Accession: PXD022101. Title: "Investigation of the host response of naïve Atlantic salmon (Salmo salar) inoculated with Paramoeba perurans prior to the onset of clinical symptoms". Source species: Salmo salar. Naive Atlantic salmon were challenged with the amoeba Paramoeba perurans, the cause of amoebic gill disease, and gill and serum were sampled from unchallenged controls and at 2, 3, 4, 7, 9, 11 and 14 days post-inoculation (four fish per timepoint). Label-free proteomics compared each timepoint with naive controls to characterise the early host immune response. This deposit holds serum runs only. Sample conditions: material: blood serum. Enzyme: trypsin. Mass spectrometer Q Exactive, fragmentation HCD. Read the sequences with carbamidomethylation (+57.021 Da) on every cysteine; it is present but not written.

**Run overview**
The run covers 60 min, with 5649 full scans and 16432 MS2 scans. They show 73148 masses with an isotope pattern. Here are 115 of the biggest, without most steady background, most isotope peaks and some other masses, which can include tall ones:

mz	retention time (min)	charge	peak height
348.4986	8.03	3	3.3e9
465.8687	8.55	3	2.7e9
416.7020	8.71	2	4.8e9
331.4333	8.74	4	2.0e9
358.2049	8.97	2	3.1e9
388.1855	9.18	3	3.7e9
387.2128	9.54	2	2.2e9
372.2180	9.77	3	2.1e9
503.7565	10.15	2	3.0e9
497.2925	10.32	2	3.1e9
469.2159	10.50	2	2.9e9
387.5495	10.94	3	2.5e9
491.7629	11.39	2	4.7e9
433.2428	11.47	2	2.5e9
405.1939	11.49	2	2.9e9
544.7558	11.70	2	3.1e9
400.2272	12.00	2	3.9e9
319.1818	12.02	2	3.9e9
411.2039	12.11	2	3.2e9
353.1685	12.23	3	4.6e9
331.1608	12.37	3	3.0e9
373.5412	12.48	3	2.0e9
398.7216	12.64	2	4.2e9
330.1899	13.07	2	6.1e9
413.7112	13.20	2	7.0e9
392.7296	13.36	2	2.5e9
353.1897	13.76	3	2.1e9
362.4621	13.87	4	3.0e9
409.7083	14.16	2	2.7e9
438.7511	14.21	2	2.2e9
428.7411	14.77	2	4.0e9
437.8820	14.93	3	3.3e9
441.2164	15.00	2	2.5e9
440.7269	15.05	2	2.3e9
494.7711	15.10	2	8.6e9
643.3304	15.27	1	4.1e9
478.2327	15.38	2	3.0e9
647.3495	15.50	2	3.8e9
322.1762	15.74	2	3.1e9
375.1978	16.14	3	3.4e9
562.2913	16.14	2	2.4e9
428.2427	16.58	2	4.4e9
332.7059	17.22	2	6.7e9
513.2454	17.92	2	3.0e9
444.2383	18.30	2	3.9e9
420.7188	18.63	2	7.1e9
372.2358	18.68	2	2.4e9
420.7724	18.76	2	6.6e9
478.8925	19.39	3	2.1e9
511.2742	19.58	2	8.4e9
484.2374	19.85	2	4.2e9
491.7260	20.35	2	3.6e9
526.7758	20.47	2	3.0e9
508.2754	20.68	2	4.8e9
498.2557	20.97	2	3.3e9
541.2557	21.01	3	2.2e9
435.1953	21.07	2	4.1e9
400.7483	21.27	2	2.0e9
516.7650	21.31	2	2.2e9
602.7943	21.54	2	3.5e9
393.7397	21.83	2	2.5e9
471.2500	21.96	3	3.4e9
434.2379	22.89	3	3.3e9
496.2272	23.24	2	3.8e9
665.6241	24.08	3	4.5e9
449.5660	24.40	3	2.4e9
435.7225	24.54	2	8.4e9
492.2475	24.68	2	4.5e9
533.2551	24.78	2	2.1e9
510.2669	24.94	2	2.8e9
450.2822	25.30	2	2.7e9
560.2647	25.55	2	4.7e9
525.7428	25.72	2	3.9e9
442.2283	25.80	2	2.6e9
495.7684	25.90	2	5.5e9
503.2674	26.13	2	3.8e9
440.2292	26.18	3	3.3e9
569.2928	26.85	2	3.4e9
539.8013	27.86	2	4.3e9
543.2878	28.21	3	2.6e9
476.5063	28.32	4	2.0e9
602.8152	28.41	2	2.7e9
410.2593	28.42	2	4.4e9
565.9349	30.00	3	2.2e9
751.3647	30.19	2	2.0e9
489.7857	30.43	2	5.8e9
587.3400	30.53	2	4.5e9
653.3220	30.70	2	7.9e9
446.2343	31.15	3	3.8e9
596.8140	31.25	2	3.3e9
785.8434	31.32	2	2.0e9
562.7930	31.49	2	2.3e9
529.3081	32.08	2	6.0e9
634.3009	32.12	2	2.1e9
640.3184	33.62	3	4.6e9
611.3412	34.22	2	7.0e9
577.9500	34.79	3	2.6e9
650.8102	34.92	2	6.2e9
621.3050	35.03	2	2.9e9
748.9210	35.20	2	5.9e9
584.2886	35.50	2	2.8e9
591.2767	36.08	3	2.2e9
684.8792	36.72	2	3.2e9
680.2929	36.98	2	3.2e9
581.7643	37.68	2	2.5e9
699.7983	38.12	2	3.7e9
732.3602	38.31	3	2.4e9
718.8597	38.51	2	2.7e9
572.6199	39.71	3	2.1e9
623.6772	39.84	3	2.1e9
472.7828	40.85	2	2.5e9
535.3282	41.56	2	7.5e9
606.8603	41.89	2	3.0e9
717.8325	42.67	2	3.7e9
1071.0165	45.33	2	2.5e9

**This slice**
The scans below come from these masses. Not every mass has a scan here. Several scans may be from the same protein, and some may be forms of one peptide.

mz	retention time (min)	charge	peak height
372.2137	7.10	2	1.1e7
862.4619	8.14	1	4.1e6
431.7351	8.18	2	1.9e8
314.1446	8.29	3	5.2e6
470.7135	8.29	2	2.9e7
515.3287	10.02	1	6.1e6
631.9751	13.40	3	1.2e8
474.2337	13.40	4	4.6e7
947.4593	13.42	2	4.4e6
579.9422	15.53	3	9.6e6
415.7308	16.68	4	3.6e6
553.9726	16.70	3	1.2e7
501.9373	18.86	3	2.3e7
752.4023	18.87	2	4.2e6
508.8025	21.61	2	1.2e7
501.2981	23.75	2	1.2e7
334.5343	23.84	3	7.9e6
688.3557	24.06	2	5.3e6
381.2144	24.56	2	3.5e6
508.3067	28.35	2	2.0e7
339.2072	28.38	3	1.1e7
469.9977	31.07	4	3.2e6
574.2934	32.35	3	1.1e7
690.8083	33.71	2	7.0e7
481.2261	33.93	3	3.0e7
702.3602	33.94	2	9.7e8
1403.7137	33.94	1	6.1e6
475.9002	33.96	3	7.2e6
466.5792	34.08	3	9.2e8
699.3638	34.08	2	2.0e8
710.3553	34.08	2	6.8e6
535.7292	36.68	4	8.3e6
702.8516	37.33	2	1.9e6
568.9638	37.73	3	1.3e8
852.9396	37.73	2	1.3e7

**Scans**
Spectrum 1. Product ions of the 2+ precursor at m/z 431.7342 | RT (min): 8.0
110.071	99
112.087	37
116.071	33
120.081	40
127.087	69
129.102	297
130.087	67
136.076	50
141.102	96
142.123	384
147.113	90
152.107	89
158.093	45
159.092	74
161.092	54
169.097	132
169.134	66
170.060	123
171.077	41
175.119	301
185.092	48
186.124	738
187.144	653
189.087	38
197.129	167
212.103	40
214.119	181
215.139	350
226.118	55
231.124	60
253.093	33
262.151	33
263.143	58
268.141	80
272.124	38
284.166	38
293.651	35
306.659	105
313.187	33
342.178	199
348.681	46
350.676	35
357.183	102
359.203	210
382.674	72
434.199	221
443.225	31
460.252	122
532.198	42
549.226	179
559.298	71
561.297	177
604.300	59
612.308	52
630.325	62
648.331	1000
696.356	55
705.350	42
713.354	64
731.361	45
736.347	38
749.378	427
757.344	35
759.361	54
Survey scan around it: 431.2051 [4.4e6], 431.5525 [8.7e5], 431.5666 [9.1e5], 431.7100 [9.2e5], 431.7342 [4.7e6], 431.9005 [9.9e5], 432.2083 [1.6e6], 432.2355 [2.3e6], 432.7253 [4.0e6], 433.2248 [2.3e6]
Potential peptides:
1. ITSTTPSR - 99%
Source protein: Fructose-bisphosphate aldolase A (B5DGM7)
Marked peaks: 112.087 (R-NH3 immonium), 158.093 (y1-NH3), 161.092 (internal TS-CO), 171.077 (internal TS-H2O), 175.119 (y1), 185.092 (internal PS), 187.144 (a2), 189.087 (internal TS), 197.129 (b2-H2O), 215.139 (b2), 262.151 (y2), 342.178 (y3-NH3), 359.203 (y3), 443.225 (y4-NH3), 460.252 (y4), 561.297 (y5), 630.325 (y6-H2O), 648.331 (y6), 731.361 (y7-H2O), 749.378 (y7)

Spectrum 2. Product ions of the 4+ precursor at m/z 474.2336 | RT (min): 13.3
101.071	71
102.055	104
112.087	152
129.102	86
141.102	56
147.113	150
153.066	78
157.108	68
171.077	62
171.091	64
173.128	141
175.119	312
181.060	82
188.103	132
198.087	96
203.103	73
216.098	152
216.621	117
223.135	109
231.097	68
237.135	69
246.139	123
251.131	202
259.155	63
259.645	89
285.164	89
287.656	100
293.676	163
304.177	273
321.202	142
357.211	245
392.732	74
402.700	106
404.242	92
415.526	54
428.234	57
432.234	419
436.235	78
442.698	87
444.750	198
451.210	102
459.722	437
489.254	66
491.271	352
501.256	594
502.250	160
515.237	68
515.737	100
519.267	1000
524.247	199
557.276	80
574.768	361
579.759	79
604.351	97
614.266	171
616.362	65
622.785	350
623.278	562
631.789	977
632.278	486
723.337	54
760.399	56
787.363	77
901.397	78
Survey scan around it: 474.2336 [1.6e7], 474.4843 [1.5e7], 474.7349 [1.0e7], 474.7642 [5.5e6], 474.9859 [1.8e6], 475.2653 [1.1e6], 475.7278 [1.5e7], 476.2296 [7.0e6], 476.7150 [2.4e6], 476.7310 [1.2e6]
Potential peptides:
1. RFQSINTENTEENRR - 99%
Source protein: Fructose-bisphosphate aldolase A (B5DGM7)
Marked peaks: 101.071 (Q immonium), 102.055 (E immonium), 112.087 (R-NH3 immonium), 157.108 (y1-H2O), 175.119 (y1), 188.103 (internal QS-CO), 198.087 (internal QS-H2O), 203.103 (internal TE-CO), 216.098 (internal QS), 216.621 (b3^2), 223.135 (y3^2), 231.097 (internal TE), 251.131 (b4-H2O^2), 287.656 (y4^2), 304.177 (b2), 402.700 (y6^2), 404.242 (a3), 428.234 (y3-NH3), 432.234 (b3), 451.210 (y7-NH3^2), 459.722 (y7^2), 491.271 (a4), 501.256 (b4-H2O), 515.237 (y8-H2O^2), 519.267 (b4), 524.247 (y8^2), 557.276 (y4-NH3), 574.768 (y9^2), 622.785 (y10-H2O^2), 623.278 (y10-NH3^2), 631.789 (y10^2), 723.337 (y12-NH3^2), 787.363 (y6-NH3)

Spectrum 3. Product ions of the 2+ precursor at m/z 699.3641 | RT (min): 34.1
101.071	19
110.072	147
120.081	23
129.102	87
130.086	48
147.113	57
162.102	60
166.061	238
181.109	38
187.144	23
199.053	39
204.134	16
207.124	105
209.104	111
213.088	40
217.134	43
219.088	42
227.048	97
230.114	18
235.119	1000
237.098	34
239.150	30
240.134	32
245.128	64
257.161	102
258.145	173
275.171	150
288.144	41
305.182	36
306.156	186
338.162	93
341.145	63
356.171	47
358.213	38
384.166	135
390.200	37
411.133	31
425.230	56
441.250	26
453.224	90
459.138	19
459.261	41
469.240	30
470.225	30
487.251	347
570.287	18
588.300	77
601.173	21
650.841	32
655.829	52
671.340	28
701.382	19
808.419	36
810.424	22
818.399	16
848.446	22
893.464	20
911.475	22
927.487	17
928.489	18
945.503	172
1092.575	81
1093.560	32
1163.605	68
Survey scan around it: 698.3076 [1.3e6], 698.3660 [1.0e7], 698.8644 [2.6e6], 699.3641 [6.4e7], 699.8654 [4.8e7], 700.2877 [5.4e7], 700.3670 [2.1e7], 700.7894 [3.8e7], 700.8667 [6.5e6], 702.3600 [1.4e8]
Potential peptides:
1. PHAFPFLTPDQK - 99%
Source protein: Fructose-bisphosphate aldolase A (B5DGM7)
Marked peaks: 101.071 (Q immonium), 110.072 (H immonium), 120.081 (F immonium), 129.102 (y1-H2O), 130.086 (y1-NH3), 147.113 (y1), 181.109 (internal HA-CO), 207.124 (a2), 209.104 (internal HA), 213.088 (internal PD), 217.134 (internal FP-CO), 235.119 (b2), 245.128 (internal FP), 257.161 (y2-H2O), 258.145 (y2-NH3), 275.171 (y2), 288.144 (b3-H2O), 306.156 (b3), 341.145 (internal PDQ), 356.171 (internal HAF), 358.213 (internal PFL), 390.200 (y3), 425.230 (a4), 453.224 (b4), 459.261 (internal PFLT), 469.240 (y4-H2O), 470.225 (y4-NH3), 487.251 (y4), 570.287 (y5-H2O), 588.300 (y5), 650.841 (y11^2), 671.340 (internal PFLTPD), 701.382 (y6), 810.424 (b7), 848.446 (y7), 893.464 (b8-H2O), 911.475 (b8), 927.487 (y8-H2O), 928.489 (y8-H2O iso1), 945.503 (y8), 1092.575 (y9), 1163.605 (y10)

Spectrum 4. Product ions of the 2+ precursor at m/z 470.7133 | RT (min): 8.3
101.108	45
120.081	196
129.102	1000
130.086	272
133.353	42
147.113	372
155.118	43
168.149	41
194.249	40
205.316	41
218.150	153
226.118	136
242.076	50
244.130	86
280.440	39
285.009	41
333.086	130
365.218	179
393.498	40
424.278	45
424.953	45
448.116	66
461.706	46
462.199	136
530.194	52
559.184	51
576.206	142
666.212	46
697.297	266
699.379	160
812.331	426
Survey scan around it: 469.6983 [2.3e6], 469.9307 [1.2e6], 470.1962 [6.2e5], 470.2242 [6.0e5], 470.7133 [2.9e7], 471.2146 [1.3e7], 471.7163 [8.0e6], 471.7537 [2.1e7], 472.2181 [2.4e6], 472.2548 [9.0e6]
Potential peptides:
1. KDGCDFAK - 99%
Source protein: Fructose-bisphosphate aldolase A (B5DGM7)
Marked peaks: 101.108 (a1), 120.081 (F immonium), 129.102 (y1-H2O), 130.086 (y1-NH3), 147.113 (y1), 218.150 (y2), 226.118 (b2-H2O), 244.130 (b2), 333.086 (internal DGC), 365.218 (y3), 448.116 (internal DGCD), 461.706 (p-H2O^2), 462.199 (p-NH3^2), 559.184 (b5-NH3), 576.206 (b5), 697.297 (y6), 812.331 (y7)

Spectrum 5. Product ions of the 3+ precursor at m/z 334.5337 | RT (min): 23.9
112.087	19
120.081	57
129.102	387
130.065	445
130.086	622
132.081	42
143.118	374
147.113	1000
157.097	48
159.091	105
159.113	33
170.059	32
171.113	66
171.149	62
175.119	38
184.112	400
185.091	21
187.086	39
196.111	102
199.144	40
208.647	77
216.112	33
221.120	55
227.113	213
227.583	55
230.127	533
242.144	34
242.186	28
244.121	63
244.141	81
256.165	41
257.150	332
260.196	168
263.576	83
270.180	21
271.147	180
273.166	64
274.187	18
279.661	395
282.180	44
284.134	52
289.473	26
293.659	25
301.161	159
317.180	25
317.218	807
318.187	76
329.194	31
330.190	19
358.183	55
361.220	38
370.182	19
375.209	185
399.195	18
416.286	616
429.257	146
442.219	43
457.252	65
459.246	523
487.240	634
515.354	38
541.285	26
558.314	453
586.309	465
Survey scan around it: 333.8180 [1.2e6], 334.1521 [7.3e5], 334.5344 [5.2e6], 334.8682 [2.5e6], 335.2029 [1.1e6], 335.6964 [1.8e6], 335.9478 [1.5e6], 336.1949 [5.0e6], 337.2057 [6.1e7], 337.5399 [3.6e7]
Potential peptides:
1. SRGWVVGIK - 99%
Source protein: Fructose-bisphosphate aldolase A (B5DGM7)
Marked peaks: 112.087 (R-NH3 immonium), 129.102 (y1-H2O), 130.086 (y1-NH3), 143.118 (internal GI-CO), 147.113 (y1), 157.097 (internal VG), 159.091 (W immonium), 159.113 (y3^2), 171.113 (internal GI), 171.149 (internal VV-CO), 199.144 (internal VV), 208.647 (y4^2), 227.113 (b2-NH3), 242.186 (y2-H2O), 244.121 (b4^2), 244.141 (b2), 256.165 (internal VVG), 260.196 (y2), 270.180 (internal VGI), 273.166 (a3), 284.134 (b3-NH3), 293.659 (b5^2), 301.161 (b3), 317.218 (y3), 416.286 (y4), 459.246 (a4), 487.240 (b4), 515.354 (y5), 558.314 (a5), 586.309 (b5)

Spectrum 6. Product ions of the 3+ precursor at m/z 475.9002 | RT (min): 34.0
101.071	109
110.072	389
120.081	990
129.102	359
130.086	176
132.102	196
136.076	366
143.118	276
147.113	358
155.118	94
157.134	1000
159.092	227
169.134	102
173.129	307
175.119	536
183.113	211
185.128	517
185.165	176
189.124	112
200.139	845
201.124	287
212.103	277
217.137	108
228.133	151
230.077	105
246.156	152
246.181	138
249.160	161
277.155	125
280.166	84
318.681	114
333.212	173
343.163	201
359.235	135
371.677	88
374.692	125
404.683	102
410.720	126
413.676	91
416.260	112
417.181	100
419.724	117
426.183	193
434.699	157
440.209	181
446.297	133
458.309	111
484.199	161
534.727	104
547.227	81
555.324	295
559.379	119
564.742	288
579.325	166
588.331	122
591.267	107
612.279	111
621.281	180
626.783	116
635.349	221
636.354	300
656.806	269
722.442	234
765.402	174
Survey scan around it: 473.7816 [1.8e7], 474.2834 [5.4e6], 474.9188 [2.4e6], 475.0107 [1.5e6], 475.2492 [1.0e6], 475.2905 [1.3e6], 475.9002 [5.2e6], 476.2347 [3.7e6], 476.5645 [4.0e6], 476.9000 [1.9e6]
Potential peptides:
1. LAIMENCNVLAR with a sodium ion in place of a proton (+21.982 Da); the site is not settled - 90%
Source protein: Fructose-bisphosphate aldolase A (B5DGM7)
Marked peaks: 157.134 (a2), 175.119 (y1), 185.128 (b2), 246.156 (y2), 359.235 (y3), 458.309 (y4), 555.324 (y5-NH3), 564.742 (y9^2), 612.279 (y10-H2O^2), 621.281 (y10^2), 656.806 (y11^2)

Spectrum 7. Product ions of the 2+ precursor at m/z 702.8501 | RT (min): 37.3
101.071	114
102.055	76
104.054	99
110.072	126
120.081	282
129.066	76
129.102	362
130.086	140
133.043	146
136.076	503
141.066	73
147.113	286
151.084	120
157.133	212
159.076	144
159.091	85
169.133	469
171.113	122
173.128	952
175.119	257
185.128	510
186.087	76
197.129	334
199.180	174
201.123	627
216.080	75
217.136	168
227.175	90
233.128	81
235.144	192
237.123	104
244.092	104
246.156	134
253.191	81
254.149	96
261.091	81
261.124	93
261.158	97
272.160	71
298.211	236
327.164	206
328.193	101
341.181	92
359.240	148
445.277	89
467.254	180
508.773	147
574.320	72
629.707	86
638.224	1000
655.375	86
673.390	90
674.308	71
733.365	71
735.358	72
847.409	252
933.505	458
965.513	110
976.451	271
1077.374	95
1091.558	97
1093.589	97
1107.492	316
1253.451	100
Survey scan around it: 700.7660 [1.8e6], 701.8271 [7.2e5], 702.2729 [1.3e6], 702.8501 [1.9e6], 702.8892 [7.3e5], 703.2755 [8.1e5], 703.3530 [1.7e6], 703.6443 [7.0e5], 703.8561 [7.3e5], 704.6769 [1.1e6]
Against scan 6, the neutral mass is about 20.99 Da lighter. Shared peaks include scan 6's b2, y1, y2 and y3.
Potential peptides:
1. LAIMENCN(deam)VLAR - 90%
Source protein: Fructose-bisphosphate aldolase A (B5DGM7)
Marked peaks: 102.055 (E immonium), 104.054 (M immonium), 133.043 (C(cam) immonium), 157.133 (a2), 175.119 (y1), 185.128 (b2), 246.156 (y2), 298.211 (b3), 359.240 (y3), 733.365 (y6), 847.409 (y7), 976.451 (y8), 1107.492 (y9)

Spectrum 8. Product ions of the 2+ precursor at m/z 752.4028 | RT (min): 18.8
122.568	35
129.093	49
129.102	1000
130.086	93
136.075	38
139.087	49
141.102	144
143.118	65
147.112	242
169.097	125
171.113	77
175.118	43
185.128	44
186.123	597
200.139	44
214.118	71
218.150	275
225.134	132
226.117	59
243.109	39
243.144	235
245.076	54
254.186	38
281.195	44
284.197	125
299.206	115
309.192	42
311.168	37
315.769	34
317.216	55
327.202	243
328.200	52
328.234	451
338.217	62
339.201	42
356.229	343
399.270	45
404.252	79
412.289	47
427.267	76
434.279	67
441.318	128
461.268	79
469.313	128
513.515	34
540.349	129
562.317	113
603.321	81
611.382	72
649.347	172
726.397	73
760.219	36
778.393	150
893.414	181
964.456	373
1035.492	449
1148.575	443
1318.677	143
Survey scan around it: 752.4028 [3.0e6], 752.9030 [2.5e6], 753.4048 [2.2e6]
Potential peptides:
1. GKGILAADESTGSVAK - 99%
Source protein: Fructose-bisphosphate aldolase A (B5DGM7)
Marked peaks: 129.102 (y1-H2O), 130.086 (y1-NH3), 143.118 (internal GI-CO), 147.112 (y1), 169.097 (b2-NH3), 171.113 (internal GI), 185.128 (internal LA), 186.123 (b2), 200.139 (y2-H2O), 218.150 (y2), 225.134 (b3-H2O), 226.117 (b3-NH3), 243.144 (b3), 245.076 (internal DE), 284.197 (internal GIL), 299.206 (y3-H2O), 317.216 (y3), 328.234 (a4), 338.217 (b4-H2O), 339.201 (b4-NH3), 356.229 (b4), 404.252 (y4), 412.289 (internal KGIL), 441.318 (a5), 461.268 (y5), 469.313 (b5), 540.349 (b6), 562.317 (y6), 611.382 (b7), 649.347 (y7), 778.393 (y8), 893.414 (y9), 964.456 (y10), 1035.492 (y11), 1148.575 (y12), 1318.677 (y14)

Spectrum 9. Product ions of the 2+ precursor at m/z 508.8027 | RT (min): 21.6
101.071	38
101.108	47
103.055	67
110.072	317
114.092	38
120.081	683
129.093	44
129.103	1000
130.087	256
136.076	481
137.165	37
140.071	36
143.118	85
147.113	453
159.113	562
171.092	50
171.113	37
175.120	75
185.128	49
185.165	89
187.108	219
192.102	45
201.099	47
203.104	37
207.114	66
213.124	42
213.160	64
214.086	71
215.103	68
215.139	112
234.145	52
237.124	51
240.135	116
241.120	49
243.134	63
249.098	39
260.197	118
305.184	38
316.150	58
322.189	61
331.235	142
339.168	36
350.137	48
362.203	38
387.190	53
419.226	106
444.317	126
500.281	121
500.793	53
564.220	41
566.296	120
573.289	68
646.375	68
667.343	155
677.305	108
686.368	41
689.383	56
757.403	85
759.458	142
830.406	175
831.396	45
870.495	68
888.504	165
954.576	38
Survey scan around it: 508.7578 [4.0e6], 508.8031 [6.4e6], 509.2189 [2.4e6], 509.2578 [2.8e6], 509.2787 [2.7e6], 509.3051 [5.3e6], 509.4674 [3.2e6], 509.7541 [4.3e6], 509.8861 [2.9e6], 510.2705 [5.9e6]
Potential peptides:
1. KELSDIALK - 99%
Source protein: Fructose-bisphosphate aldolase A (B5DGM7)
Marked peaks: 101.108 (a1), 129.103 (y1-H2O), 130.087 (y1-NH3), 147.113 (y1), 240.135 (b2-H2O), 241.120 (b2-NH3), 260.197 (y2), 316.150 (internal LSD), 331.235 (y3), 387.190 (internal SDIA), 444.317 (y4), 573.289 (b5), 646.375 (y6), 686.368 (b6), 757.403 (b7), 759.458 (y7), 870.495 (b8), 888.504 (y8)

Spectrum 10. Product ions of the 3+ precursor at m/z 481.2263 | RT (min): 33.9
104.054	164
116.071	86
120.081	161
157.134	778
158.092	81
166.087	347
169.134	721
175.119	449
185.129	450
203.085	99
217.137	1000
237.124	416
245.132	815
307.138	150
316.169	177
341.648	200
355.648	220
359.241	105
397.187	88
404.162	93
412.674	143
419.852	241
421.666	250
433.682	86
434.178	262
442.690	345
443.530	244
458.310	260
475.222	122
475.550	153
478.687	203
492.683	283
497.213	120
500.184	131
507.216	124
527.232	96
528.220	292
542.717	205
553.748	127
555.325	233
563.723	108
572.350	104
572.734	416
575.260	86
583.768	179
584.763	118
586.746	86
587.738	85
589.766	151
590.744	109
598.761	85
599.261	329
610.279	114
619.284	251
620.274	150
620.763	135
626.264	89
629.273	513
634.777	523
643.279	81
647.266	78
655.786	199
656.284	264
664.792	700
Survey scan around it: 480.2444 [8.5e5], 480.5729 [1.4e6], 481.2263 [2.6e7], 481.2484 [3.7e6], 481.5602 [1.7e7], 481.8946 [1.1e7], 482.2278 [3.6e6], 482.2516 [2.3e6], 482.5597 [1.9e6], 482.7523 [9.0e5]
Compared with scan 6, the neutral mass is about 15.98 Da heavier. The peaks in common include that scan's b2, y1, y3 and y4. Moved by the same mass, divided by the ion's charge: that scan's y9^2 to 572.734, y10^2 to 629.273, y11^2 to 664.792.
Potential peptides:
1. LAIMENCNVLAR, carrying a potassium ion in place of a proton (+37.956 Da) at an undetermined site - 90%
Source protein: Fructose-bisphosphate aldolase A (B5DGM7)
Marked peaks: 104.054 (M immonium), 157.134 (a2), 158.092 (y1-NH3), 175.119 (y1), 185.129 (b2), 316.169 (internal AIM), 359.241 (y3), 419.852 (y10^3), 443.530 (y11^3), 458.310 (y4), 475.222 (p-H2O^3), 475.550 (p-NH3^3), 507.216 (y8^2), 555.325 (y5-NH3), 563.723 (y9-H2O^2), 572.350 (y5), 572.734 (y9^2), 620.274 (y10-H2O^2), 620.763 (y10-NH3^2), 629.273 (y10^2), 655.786 (y11-H2O^2), 656.284 (y11-NH3^2), 664.792 (y11^2)

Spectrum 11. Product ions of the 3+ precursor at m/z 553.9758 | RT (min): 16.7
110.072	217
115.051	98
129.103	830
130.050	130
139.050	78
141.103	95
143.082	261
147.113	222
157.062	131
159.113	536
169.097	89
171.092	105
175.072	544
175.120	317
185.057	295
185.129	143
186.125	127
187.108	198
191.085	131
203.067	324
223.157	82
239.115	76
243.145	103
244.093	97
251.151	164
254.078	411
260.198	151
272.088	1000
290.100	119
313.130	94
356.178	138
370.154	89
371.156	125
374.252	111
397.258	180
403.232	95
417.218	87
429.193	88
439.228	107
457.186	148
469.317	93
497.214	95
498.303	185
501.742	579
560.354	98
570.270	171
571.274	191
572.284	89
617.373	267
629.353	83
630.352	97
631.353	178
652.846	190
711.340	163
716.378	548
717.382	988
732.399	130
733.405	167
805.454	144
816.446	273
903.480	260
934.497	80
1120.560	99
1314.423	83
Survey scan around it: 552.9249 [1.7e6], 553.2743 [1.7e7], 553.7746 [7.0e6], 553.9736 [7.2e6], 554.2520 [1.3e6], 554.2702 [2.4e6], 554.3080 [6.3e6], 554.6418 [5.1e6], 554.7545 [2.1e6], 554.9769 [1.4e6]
Against scan 8, this peptide measures about 156.11 Da heavier. Recurring here: scan 8's b2, b3 and b5. Moved by the same mass: scan 8's y4 to 560.354 (y5 here), y5 to 617.373 (y6 here), y7 to 805.454 (y8 here), y8 to 934.497 (y9 here), y10 to 1120.560 (y11 here).
Potential peptides:
1. GKGILAADESTGSVAKR - 90%
Source protein: Fructose-bisphosphate aldolase A (B5DGM7)
Marked peaks: 169.097 (b2-NH3), 175.120 (y1), 186.125 (b2), 243.145 (b3), 374.252 (y3), 403.232 (y8^2), 469.317 (b5), 560.354 (y5), 617.373 (y6), 652.846 (y13^2), 805.454 (y8), 934.497 (y9), 1120.560 (y11)
Probable second peptide in the scan: DSSVSMTHLK, charge 2, m/z 552.77; its peaks: 147.113 (y1), 203.067 (b2), 260.198 (y2), 290.100 (b3), 397.258 (y3), 498.303 (y4), 716.378 (y6)

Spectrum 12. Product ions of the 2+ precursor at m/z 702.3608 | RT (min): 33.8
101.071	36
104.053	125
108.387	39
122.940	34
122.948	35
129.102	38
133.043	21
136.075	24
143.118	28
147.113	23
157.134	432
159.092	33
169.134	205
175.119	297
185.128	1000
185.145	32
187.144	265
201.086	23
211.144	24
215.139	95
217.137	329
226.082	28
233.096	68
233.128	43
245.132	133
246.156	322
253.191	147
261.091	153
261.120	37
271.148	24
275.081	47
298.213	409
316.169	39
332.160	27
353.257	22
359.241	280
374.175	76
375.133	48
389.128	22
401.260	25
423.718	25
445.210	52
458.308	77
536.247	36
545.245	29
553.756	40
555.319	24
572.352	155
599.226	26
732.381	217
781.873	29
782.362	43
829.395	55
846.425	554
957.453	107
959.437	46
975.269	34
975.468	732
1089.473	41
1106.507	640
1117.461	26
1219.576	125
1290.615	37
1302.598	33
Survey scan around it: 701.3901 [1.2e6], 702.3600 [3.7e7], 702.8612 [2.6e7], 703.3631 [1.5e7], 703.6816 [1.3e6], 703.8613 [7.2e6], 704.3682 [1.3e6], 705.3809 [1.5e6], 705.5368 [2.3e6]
Relative to scan 7, this peptide measures about 0.98 Da lighter. Recurring here: that scan's b2, b3, y1, y2 and y3. Shifted by that mass: scan 7's y6 to 732.381, y7 to 846.425, y8 to 975.468, y9 to 1106.507.
Potential peptides:
1. LAIMENCNVLAR - 99%
Source protein: Fructose-bisphosphate aldolase A (B5DGM7)
Marked peaks: 104.053 (M immonium), 133.043 (C(cam) immonium), 157.134 (a2), 175.119 (y1), 185.128 (b2), 217.137 (internal IM-CO), 233.096 (internal ME-CO), 245.132 (internal IM), 246.156 (y2), 261.091 (internal ME), 275.081 (internal NC), 298.213 (b3), 316.169 (internal AIM), 359.241 (y3), 374.175 (internal IME), 375.133 (internal MEN), 423.718 (y7^2), 445.210 (internal AIME), 458.308 (y4), 545.245 (y9-NH3^2), 553.756 (y9^2), 555.319 (y5-NH3), 572.352 (y5), 732.381 (y6), 829.395 (y7-NH3), 846.425 (y7), 957.453 (y8-H2O), 975.468 (y8), 1089.473 (y9-NH3), 1106.507 (y9)

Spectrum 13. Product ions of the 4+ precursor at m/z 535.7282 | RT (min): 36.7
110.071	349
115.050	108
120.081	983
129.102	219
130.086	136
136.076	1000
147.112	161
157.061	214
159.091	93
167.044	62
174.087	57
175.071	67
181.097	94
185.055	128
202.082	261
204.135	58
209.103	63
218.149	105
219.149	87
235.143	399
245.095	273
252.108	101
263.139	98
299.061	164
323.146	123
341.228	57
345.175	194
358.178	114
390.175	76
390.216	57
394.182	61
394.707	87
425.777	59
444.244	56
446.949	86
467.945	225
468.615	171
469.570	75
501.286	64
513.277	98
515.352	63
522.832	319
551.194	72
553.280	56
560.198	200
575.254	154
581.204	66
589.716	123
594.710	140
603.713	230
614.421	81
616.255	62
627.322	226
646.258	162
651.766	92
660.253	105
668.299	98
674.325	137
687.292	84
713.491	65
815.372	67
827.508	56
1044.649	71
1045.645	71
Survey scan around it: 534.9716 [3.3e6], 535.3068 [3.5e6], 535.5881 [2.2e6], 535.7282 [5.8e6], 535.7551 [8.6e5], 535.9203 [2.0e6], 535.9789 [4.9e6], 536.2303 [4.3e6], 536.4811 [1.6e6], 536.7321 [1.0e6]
Potential peptides:
1. YVSSGDSAAAGDSLFVANHAY and a calcium ion in place of two protons (+37.947 Da), position not fixed by the fragments - 40%
Source protein: a variant or close relative of Fructose-bisphosphate aldolase A (B5DGM7), if the peptide is right
Marked peaks: 110.071 (H immonium), 120.081 (F immonium), 136.076 (Y immonium), 235.143 (a2), 263.139 (b2), 323.146 (internal ANH), 390.175 (y3), 394.182 (internal ANHA), 575.254 (y5), 616.255 (y11^2), 651.766 (y12^2), 674.325 (y6), 687.292 (y13^2)

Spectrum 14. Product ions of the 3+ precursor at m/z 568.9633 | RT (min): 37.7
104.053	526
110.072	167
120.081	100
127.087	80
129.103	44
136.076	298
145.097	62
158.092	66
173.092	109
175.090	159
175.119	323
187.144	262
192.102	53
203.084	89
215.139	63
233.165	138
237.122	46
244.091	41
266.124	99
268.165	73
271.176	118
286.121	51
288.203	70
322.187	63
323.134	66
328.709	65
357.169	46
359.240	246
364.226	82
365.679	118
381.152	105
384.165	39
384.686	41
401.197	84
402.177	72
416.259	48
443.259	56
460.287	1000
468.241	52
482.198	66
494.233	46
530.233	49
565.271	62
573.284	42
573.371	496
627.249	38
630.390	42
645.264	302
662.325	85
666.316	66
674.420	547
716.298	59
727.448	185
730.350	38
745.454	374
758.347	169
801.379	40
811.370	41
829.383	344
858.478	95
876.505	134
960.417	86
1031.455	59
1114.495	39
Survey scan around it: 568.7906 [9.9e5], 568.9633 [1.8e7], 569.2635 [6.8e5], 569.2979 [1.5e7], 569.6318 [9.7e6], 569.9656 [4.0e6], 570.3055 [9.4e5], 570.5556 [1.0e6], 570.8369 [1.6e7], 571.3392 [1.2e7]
Potential peptides:
1. YTHQDIAMATITALR - 99%
Source protein: a variant or close relative of Fructose-bisphosphate aldolase A (B5DGM7)
Marked peaks: 104.053 (M immonium), 110.072 (H immonium), 136.076 (Y immonium), 145.097 (internal AT-CO), 158.092 (y1-NH3), 173.092 (internal AT), 175.090 (internal AM-CO), 175.119 (y1), 187.144 (internal TI-CO), 203.084 (internal AM), 215.139 (internal TI), 237.122 (a2), 244.091 (internal QD), 266.124 (internal HQ), 271.176 (y2-NH3), 288.203 (y2), 323.134 (b5^2), 328.709 (y6-H2O^2), 359.240 (y3), 364.226 (y7-H2O^2), 381.152 (internal HQD), 384.165 (b3-H2O), 402.177 (b3), 443.259 (y4-NH3), 460.287 (y4), 482.198 (internal THQD), 494.233 (internal HQDI), 530.233 (b4), 573.371 (y5), 627.249 (b5-H2O), 645.264 (b5), 674.420 (y6), 727.448 (y7-H2O), 730.350 (a6), 745.454 (y7), 758.347 (b6), 811.370 (b7-H2O), 829.383 (b7), 858.478 (y8-H2O), 960.417 (b8), 1031.455 (b9), 1114.495 (b10-H2O)

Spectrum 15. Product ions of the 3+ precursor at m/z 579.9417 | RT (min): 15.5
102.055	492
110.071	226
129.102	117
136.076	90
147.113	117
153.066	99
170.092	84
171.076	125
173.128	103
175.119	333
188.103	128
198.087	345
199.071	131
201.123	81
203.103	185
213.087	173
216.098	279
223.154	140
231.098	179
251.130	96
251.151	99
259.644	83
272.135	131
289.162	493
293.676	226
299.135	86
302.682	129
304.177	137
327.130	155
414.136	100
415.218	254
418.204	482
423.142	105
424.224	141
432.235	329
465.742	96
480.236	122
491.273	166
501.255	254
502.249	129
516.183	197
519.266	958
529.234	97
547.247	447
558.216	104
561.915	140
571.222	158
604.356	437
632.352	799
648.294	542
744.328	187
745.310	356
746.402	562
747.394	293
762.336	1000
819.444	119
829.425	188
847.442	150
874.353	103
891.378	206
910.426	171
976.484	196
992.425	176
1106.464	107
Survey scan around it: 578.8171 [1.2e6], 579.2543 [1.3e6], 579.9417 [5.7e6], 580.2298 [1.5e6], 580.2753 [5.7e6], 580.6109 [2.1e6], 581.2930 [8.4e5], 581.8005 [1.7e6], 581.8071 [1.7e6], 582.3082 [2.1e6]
Compared with scan 2, the neutral mass is about 156.10 Da lighter. Recurring here: that scan's b2, b3, b4 and y1.
Potential peptides:
1. RFQSINTENTEENR - 99%
Source protein: Fructose-bisphosphate aldolase A (B5DGM7)
Marked peaks: 102.055 (E immonium), 173.128 (internal SI-CO), 175.119 (y1), 188.103 (internal QS-CO), 198.087 (internal QS-H2O), 201.123 (internal SI), 203.103 (internal TE-CO), 213.087 (internal TE-H2O), 216.098 (internal QS), 231.098 (internal TE), 251.130 (b4-H2O^2), 272.135 (y2-NH3), 289.162 (y2), 304.177 (b2), 415.218 (b7-H2O^2), 418.204 (y3), 424.224 (b7^2), 432.235 (b3), 480.236 (b8-NH3^2), 491.273 (a4), 501.255 (b4-H2O), 519.266 (b4), 529.234 (y4-H2O), 547.247 (y4), 604.356 (a5), 632.352 (b5), 648.294 (y5), 744.328 (y6-H2O), 745.310 (y6-NH3), 762.336 (y6), 819.444 (a7), 829.425 (b7-H2O), 847.442 (b7), 874.353 (y7-NH3), 891.378 (y7), 976.484 (b8), 992.425 (y8), 1106.464 (y9)

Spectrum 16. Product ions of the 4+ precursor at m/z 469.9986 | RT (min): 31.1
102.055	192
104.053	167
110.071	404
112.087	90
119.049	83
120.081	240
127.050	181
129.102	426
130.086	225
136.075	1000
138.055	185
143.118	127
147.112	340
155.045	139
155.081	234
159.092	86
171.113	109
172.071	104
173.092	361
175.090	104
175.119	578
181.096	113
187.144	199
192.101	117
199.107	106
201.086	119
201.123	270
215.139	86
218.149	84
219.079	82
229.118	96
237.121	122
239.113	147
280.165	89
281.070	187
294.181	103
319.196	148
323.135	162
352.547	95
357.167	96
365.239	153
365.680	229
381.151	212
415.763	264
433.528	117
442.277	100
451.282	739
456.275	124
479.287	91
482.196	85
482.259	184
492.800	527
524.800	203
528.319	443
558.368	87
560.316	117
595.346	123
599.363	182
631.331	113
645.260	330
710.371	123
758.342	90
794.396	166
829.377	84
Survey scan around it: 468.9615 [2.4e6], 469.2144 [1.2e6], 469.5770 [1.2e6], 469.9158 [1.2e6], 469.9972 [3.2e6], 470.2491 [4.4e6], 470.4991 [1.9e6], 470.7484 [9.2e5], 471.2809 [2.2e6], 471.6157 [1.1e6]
Relative to scan 14, this peptide measures about 172.10 Da heavier. Shared peaks include scan 14's b5, b5^2, b6, b7 and y1.
Potential peptides:
1. YTHQDIAM(ox)ATITALRR - 90%
Source protein: a variant or close relative of Fructose-bisphosphate aldolase A (B5DGM7)
Marked peaks: 104.053 (M immonium), 110.071 (H immonium), 112.087 (R-NH3 immonium), 136.075 (Y immonium), 175.119 (y1), 237.121 (a2), 323.135 (b5^2), 365.239 (y6^2), 381.151 (internal HQD), 415.763 (y7^2), 442.277 (y8-H2O^2), 451.282 (y8^2), 482.196 (internal THQD), 492.800 (y9-CH4SO^2), 524.800 (y9^2), 528.319 (y10-CH4SO^2), 560.316 (y10^2), 599.363 (y5-NH3), 645.260 (b5), 758.342 (b6), 829.377 (b7)

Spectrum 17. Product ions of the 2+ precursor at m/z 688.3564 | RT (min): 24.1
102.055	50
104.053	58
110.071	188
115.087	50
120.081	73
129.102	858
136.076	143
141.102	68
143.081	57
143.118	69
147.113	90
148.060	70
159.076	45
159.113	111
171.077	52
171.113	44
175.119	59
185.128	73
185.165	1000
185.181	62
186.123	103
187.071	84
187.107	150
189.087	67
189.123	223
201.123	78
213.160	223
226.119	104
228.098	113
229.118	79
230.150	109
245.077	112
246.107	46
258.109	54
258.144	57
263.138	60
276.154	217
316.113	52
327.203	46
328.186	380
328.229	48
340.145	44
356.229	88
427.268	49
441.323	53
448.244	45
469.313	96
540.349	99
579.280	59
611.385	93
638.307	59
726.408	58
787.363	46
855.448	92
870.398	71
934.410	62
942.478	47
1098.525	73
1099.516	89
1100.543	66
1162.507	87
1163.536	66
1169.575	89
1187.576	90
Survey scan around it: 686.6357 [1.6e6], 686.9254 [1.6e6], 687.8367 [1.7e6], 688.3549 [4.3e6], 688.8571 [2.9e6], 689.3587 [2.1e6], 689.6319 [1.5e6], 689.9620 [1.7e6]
Relative to scan 8, the neutral mass is about 128.09 Da lighter. Shared peaks include scan 8's b2, b4, b5, b6 and b7. Shifted by that mass: scan 8's y3 to 189.123 (y2 here), y4 to 276.154 (y3 here).
Potential peptides:
1. GKGILAADESTGSVA - 99%
Source protein: Fructose-bisphosphate aldolase A (B5DGM7)
Marked peaks: 102.055 (E immonium), 171.113 (y2-H2O), 186.123 (b2), 189.123 (y2), 226.119 (b3-NH3), 228.098 (internal STG-H2O), 246.107 (internal STG), 258.109 (internal AAD), 258.144 (y3-H2O), 276.154 (y3), 316.113 (internal ADE), 356.229 (b4), 469.313 (b5), 540.349 (b6), 611.385 (b7), 726.408 (b8), 855.448 (b9), 942.478 (b10), 1100.543 (b12), 1169.575 (b13-H2O), 1187.576 (b13)

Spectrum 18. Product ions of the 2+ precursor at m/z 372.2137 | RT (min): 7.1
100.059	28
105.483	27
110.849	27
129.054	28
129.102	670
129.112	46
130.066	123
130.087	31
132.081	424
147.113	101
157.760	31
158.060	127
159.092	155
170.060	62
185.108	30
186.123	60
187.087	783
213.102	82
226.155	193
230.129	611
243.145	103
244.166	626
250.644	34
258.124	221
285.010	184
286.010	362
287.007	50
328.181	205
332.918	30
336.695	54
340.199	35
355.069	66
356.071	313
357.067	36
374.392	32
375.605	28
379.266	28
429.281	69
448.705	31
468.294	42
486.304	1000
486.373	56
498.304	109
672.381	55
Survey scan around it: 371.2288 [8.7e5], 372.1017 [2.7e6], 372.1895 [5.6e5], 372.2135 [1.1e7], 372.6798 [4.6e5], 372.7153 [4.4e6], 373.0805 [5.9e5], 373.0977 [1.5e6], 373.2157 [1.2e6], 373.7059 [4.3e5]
Potential peptides:
1. AWGGKPK - 99%
Source protein: a variant or close relative of Fructose-bisphosphate aldolase A (B5DGM7)
Marked peaks: 129.102 (y1-H2O), 130.087 (y1-NH3), 147.113 (y1), 159.092 (W immonium), 186.123 (internal GK), 226.155 (y2-H2O), 230.129 (a2), 243.145 (internal GGK), 244.166 (y2), 258.124 (b2), 328.181 (y6-NH3^2), 336.695 (y6^2), 340.199 (internal GGKP), 429.281 (y4), 486.304 (y5), 672.381 (y6)

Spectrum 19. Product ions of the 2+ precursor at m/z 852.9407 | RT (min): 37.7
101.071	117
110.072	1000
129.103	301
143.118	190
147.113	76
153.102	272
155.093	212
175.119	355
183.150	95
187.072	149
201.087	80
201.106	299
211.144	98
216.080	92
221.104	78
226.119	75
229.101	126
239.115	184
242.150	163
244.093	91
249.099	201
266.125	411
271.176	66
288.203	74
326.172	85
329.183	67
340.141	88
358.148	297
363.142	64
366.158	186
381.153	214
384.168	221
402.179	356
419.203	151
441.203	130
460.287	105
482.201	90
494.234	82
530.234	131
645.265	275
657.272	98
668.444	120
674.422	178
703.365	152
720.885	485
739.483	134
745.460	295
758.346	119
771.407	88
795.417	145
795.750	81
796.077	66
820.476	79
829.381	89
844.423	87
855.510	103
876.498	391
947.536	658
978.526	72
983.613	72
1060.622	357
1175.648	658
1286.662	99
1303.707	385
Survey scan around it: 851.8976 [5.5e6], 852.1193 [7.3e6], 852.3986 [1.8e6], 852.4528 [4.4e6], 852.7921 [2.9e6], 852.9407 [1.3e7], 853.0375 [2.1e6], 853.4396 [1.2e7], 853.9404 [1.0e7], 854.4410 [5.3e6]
The same neutral mass as scan 14, in a different charge state and at about the same time. Shared peaks include scan 14's b5, b6, b7, y1, y2, y4, y6 and y7.
Potential peptides:
1. YTHQDIAMATITALR - 99%
Source protein: a variant or close relative of Fructose-bisphosphate aldolase A (B5DGM7)
Marked peaks: 101.071 (Q immonium), 110.072 (H immonium), 175.119 (y1), 221.104 (internal TH-H2O), 239.115 (internal TH), 244.093 (internal QD), 266.125 (internal HQ), 271.176 (y2-NH3), 288.203 (y2), 381.153 (internal HQD), 384.168 (b3-H2O), 402.179 (b3), 460.287 (y4), 482.201 (internal THQD), 494.234 (internal HQDI), 530.234 (b4), 645.265 (b5), 674.422 (y6), 720.885 (y13^2), 745.460 (y7), 758.346 (b6), 771.407 (y14^2), 829.381 (b7), 844.423 (p-NH3^2), 876.498 (y8), 947.536 (y9), 1060.622 (y10), 1175.648 (y11), 1286.662 (y12-NH3), 1303.707 (y12)

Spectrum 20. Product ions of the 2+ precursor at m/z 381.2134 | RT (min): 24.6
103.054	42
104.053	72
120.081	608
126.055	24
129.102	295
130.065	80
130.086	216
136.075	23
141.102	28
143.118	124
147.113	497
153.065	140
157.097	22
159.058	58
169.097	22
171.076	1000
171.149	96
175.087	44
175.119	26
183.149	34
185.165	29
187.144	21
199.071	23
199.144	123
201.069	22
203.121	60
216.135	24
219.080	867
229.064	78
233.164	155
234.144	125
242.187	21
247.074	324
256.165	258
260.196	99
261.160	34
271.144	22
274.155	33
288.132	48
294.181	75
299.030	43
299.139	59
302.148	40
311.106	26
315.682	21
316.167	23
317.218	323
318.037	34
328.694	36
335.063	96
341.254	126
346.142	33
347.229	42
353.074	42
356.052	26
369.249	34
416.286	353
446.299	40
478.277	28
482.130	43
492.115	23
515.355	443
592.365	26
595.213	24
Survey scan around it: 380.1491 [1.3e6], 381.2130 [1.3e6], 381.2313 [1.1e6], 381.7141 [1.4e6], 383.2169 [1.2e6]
Potential peptides:
1. DMVVGIK - 99%
Source protein: a variant or close relative of Fructose-bisphosphate aldolase A (B5DGM7)
Marked peaks: 104.053 (M immonium), 129.102 (y1-H2O), 130.086 (y1-NH3), 147.113 (y1), 157.097 (internal VG), 171.149 (internal VV-CO), 199.144 (internal VV), 219.080 (a2), 229.064 (b2-H2O), 242.187 (y2-H2O), 247.074 (b2), 256.165 (internal VVG), 260.196 (y2), 317.218 (y3), 346.142 (b3), 369.249 (internal VVGI), 416.286 (y4), 515.355 (y5)

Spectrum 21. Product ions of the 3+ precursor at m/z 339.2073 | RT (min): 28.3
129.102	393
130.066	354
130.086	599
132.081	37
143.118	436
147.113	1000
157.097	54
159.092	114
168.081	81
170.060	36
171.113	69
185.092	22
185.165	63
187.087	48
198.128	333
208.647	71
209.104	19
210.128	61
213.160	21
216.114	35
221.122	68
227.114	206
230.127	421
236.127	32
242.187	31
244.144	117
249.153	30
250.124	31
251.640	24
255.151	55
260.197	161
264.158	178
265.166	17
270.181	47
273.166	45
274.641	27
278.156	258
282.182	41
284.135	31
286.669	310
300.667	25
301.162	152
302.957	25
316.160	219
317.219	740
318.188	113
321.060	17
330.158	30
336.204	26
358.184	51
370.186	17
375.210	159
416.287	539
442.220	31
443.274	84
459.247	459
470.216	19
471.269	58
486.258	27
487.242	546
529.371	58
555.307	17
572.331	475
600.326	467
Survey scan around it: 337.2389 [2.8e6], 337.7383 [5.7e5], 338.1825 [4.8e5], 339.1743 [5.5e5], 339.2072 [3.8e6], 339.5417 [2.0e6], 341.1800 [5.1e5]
Potential peptides:
1. SRGWLVGIK - 99%
Source protein: a variant or close relative of Fructose-bisphosphate aldolase A (B5DGM7)
Marked peaks: 129.102 (y1-H2O), 130.086 (y1-NH3), 143.118 (internal GI-CO), 147.113 (y1), 157.097 (internal VG), 159.092 (W immonium), 171.113 (internal GI), 185.165 (internal LV-CO), 208.647 (y4^2), 213.160 (internal LV), 227.114 (b2-NH3), 242.187 (y2-H2O), 244.144 (b2), 260.197 (y2), 270.181 (internal LVG), 273.166 (a3), 284.135 (b3-NH3), 300.667 (b5^2), 301.162 (b3), 317.219 (y3), 416.287 (y4), 459.247 (a4), 470.216 (b4-NH3), 487.242 (b4), 529.371 (y5), 572.331 (a5), 600.326 (b5)

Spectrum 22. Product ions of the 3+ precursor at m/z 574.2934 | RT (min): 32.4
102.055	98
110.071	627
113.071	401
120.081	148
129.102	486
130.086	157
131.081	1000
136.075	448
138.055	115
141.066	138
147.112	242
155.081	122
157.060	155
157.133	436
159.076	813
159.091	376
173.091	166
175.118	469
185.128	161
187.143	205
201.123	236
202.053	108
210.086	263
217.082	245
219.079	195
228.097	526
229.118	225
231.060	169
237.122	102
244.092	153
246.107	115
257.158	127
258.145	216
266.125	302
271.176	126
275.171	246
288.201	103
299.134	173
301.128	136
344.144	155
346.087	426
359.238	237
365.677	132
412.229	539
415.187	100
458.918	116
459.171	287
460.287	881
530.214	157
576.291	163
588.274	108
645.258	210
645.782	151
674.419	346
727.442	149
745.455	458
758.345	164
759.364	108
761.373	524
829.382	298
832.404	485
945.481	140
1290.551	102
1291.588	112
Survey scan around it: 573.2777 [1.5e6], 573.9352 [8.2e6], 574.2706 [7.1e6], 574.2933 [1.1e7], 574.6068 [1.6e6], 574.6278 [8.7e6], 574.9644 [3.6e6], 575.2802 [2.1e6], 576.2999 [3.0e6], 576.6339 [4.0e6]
Compared with scan 14, the neutral mass is about 15.99 Da heavier. Recurring here: that scan's b6, b7, y1, y2, y3, y4, y6 and y7.
Potential peptides:
1. YTHQDIAM(ox)ATITALR - 99%
Source protein: a variant or close relative of Fructose-bisphosphate aldolase A (B5DGM7)
Marked peaks: 110.071 (H immonium), 136.075 (Y immonium), 175.118 (y1), 237.122 (a2), 271.176 (y2-NH3), 288.201 (y2), 359.238 (y3), 460.287 (y4), 645.258 (b5), 674.419 (y6), 727.442 (y7-H2O), 745.455 (y7), 758.345 (b6), 829.382 (b7)

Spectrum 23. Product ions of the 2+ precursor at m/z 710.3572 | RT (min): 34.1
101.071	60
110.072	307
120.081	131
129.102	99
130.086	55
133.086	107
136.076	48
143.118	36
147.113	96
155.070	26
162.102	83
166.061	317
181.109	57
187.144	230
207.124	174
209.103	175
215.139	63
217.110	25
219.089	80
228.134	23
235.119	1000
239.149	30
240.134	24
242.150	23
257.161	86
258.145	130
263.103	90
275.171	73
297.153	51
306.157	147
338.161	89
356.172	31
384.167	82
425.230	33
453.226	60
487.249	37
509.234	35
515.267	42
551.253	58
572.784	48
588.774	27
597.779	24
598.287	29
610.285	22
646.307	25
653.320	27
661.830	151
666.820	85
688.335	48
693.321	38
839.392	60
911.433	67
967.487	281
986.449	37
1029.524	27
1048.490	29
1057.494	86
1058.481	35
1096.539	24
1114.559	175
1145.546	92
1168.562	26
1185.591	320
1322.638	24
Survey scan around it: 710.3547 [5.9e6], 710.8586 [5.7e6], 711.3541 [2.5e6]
Relative to scan 3, this peptide measures about 21.99 Da heavier. Shared peaks include that scan's b2, b3, b4, y1 and y2. Moved by the same mass: scan 3's y4 to 509.234, y5 to 610.285, y8 to 967.487, y9 to 1114.559, y10 to 1185.591.
Potential peptides:
1. PHAFPFLTPDQK and a sodium ion in place of a proton (+21.982 Da), position not fixed by the fragments - 90%
Source protein: Fructose-bisphosphate aldolase A (B5DGM7)
Marked peaks: 101.071 (Q immonium), 110.072 (H immonium), 120.081 (F immonium), 129.102 (y1-H2O), 130.086 (y1-NH3), 147.113 (y1), 181.109 (internal HA-CO), 187.144 (internal LT-CO), 207.124 (a2), 209.103 (internal HA), 215.139 (internal LT), 217.110 (b2-H2O), 235.119 (b2), 257.161 (y2-H2O), 258.145 (y2-NH3), 275.171 (y2), 306.157 (b3), 356.172 (internal HAF), 425.230 (a4), 453.226 (b4), 509.234 (y4), 610.285 (y5), 653.320 (y11-NH3^2), 661.830 (y11^2), 693.321 (internal PFLTPD(na)), 967.487 (y8), 1096.539 (y9-H2O), 1114.559 (y9), 1145.546 (b10), 1168.562 (y10-NH3), 1185.591 (y10), 1322.638 (y11)

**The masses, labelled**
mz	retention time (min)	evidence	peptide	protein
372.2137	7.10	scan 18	AWGGKPK	a variant or close relative of Fructose-bisphosphate aldolase A (B5DGM7)
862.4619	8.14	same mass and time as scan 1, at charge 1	ITSTTPSR	Fructose-bisphosphate aldolase A (B5DGM7)
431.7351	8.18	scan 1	ITSTTPSR	Fructose-bisphosphate aldolase A (B5DGM7)
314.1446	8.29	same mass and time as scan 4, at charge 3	KDGCDFAK	Fructose-bisphosphate aldolase A (B5DGM7)
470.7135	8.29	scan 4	KDGCDFAK	Fructose-bisphosphate aldolase A (B5DGM7)
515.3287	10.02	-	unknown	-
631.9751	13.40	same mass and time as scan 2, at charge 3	RFQSINTENTEENRR	Fructose-bisphosphate aldolase A (B5DGM7)
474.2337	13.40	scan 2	RFQSINTENTEENRR	Fructose-bisphosphate aldolase A (B5DGM7)
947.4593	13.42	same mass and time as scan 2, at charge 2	RFQSINTENTEENRR	Fructose-bisphosphate aldolase A (B5DGM7)
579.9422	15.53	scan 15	RFQSINTENTEENR	Fructose-bisphosphate aldolase A (B5DGM7)
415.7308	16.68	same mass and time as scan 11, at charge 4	GKGILAADESTGSVAKR	Fructose-bisphosphate aldolase A (B5DGM7)
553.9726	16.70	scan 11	GKGILAADESTGSVAKR	Fructose-bisphosphate aldolase A (B5DGM7)
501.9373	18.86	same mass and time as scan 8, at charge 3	GKGILAADESTGSVAK	Fructose-bisphosphate aldolase A (B5DGM7)
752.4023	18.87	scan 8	GKGILAADESTGSVAK	Fructose-bisphosphate aldolase A (B5DGM7)
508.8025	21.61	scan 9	KELSDIALK	Fructose-bisphosphate aldolase A (B5DGM7)
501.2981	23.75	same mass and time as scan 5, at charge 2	SRGWVVGIK	Fructose-bisphosphate aldolase A (B5DGM7)
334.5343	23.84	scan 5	SRGWVVGIK	Fructose-bisphosphate aldolase A (B5DGM7)
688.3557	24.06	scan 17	GKGILAADESTGSVA	Fructose-bisphosphate aldolase A (B5DGM7)
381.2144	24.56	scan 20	DMVVGIK	a variant or close relative of Fructose-bisphosphate aldolase A (B5DGM7)
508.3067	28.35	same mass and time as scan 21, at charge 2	SRGWLVGIK	a variant or close relative of Fructose-bisphosphate aldolase A (B5DGM7)
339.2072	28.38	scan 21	SRGWLVGIK	a variant or close relative of Fructose-bisphosphate aldolase A (B5DGM7)
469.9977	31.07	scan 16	YTHQDIAM(ox)ATITALRR	a variant or close relative of Fructose-bisphosphate aldolase A (B5DGM7)
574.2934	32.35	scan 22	YTHQDIAM(ox)ATITALR	a variant or close relative of Fructose-bisphosphate aldolase A (B5DGM7)
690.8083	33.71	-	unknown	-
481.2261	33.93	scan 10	LAIMENCNVLAR with a potassium ion in place of a proton (+37.956 Da) (unlocalised)	Fructose-bisphosphate aldolase A (B5DGM7)
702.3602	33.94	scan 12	LAIMENCNVLAR	Fructose-bisphosphate aldolase A (B5DGM7)
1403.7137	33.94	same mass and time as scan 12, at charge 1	LAIMENCNVLAR	Fructose-bisphosphate aldolase A (B5DGM7)
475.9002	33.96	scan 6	LAIMENCNVLAR, carrying a sodium ion in place of a proton (+21.982 Da) at an undetermined site	Fructose-bisphosphate aldolase A (B5DGM7)
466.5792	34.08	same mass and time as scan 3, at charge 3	PHAFPFLTPDQK	Fructose-bisphosphate aldolase A (B5DGM7)
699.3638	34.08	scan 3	PHAFPFLTPDQK	Fructose-bisphosphate aldolase A (B5DGM7)
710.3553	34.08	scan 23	PHAFPFLTPDQK + a sodium ion in place of a proton (+21.982 Da) (site open)	Fructose-bisphosphate aldolase A (B5DGM7)
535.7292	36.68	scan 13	YVSSGDSAAAGDSLFVANHAY with a calcium ion in place of two protons (+37.947 Da) (unlocalised) (only a guess)	a variant or close relative of Fructose-bisphosphate aldolase A (B5DGM7), if the peptide is right
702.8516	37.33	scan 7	LAIMENCN(deam)VLAR	Fructose-bisphosphate aldolase A (B5DGM7)
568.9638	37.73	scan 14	YTHQDIAMATITALR	a variant or close relative of Fructose-bisphosphate aldolase A (B5DGM7)
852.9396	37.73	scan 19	YTHQDIAMATITALR	a variant or close relative of Fructose-bisphosphate aldolase A (B5DGM7)

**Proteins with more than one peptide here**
- Scans 1, 2, 3, 4, 5, 6, 7, 8, 9, 10, 11, 12, 14, 15, 16, 17, 18, 19, 20, 21, 22 and 23: 16 peptides of Fructose-bisphosphate aldolase A (B5DGM7) or of its close relatives. Scan 13 may belong here too.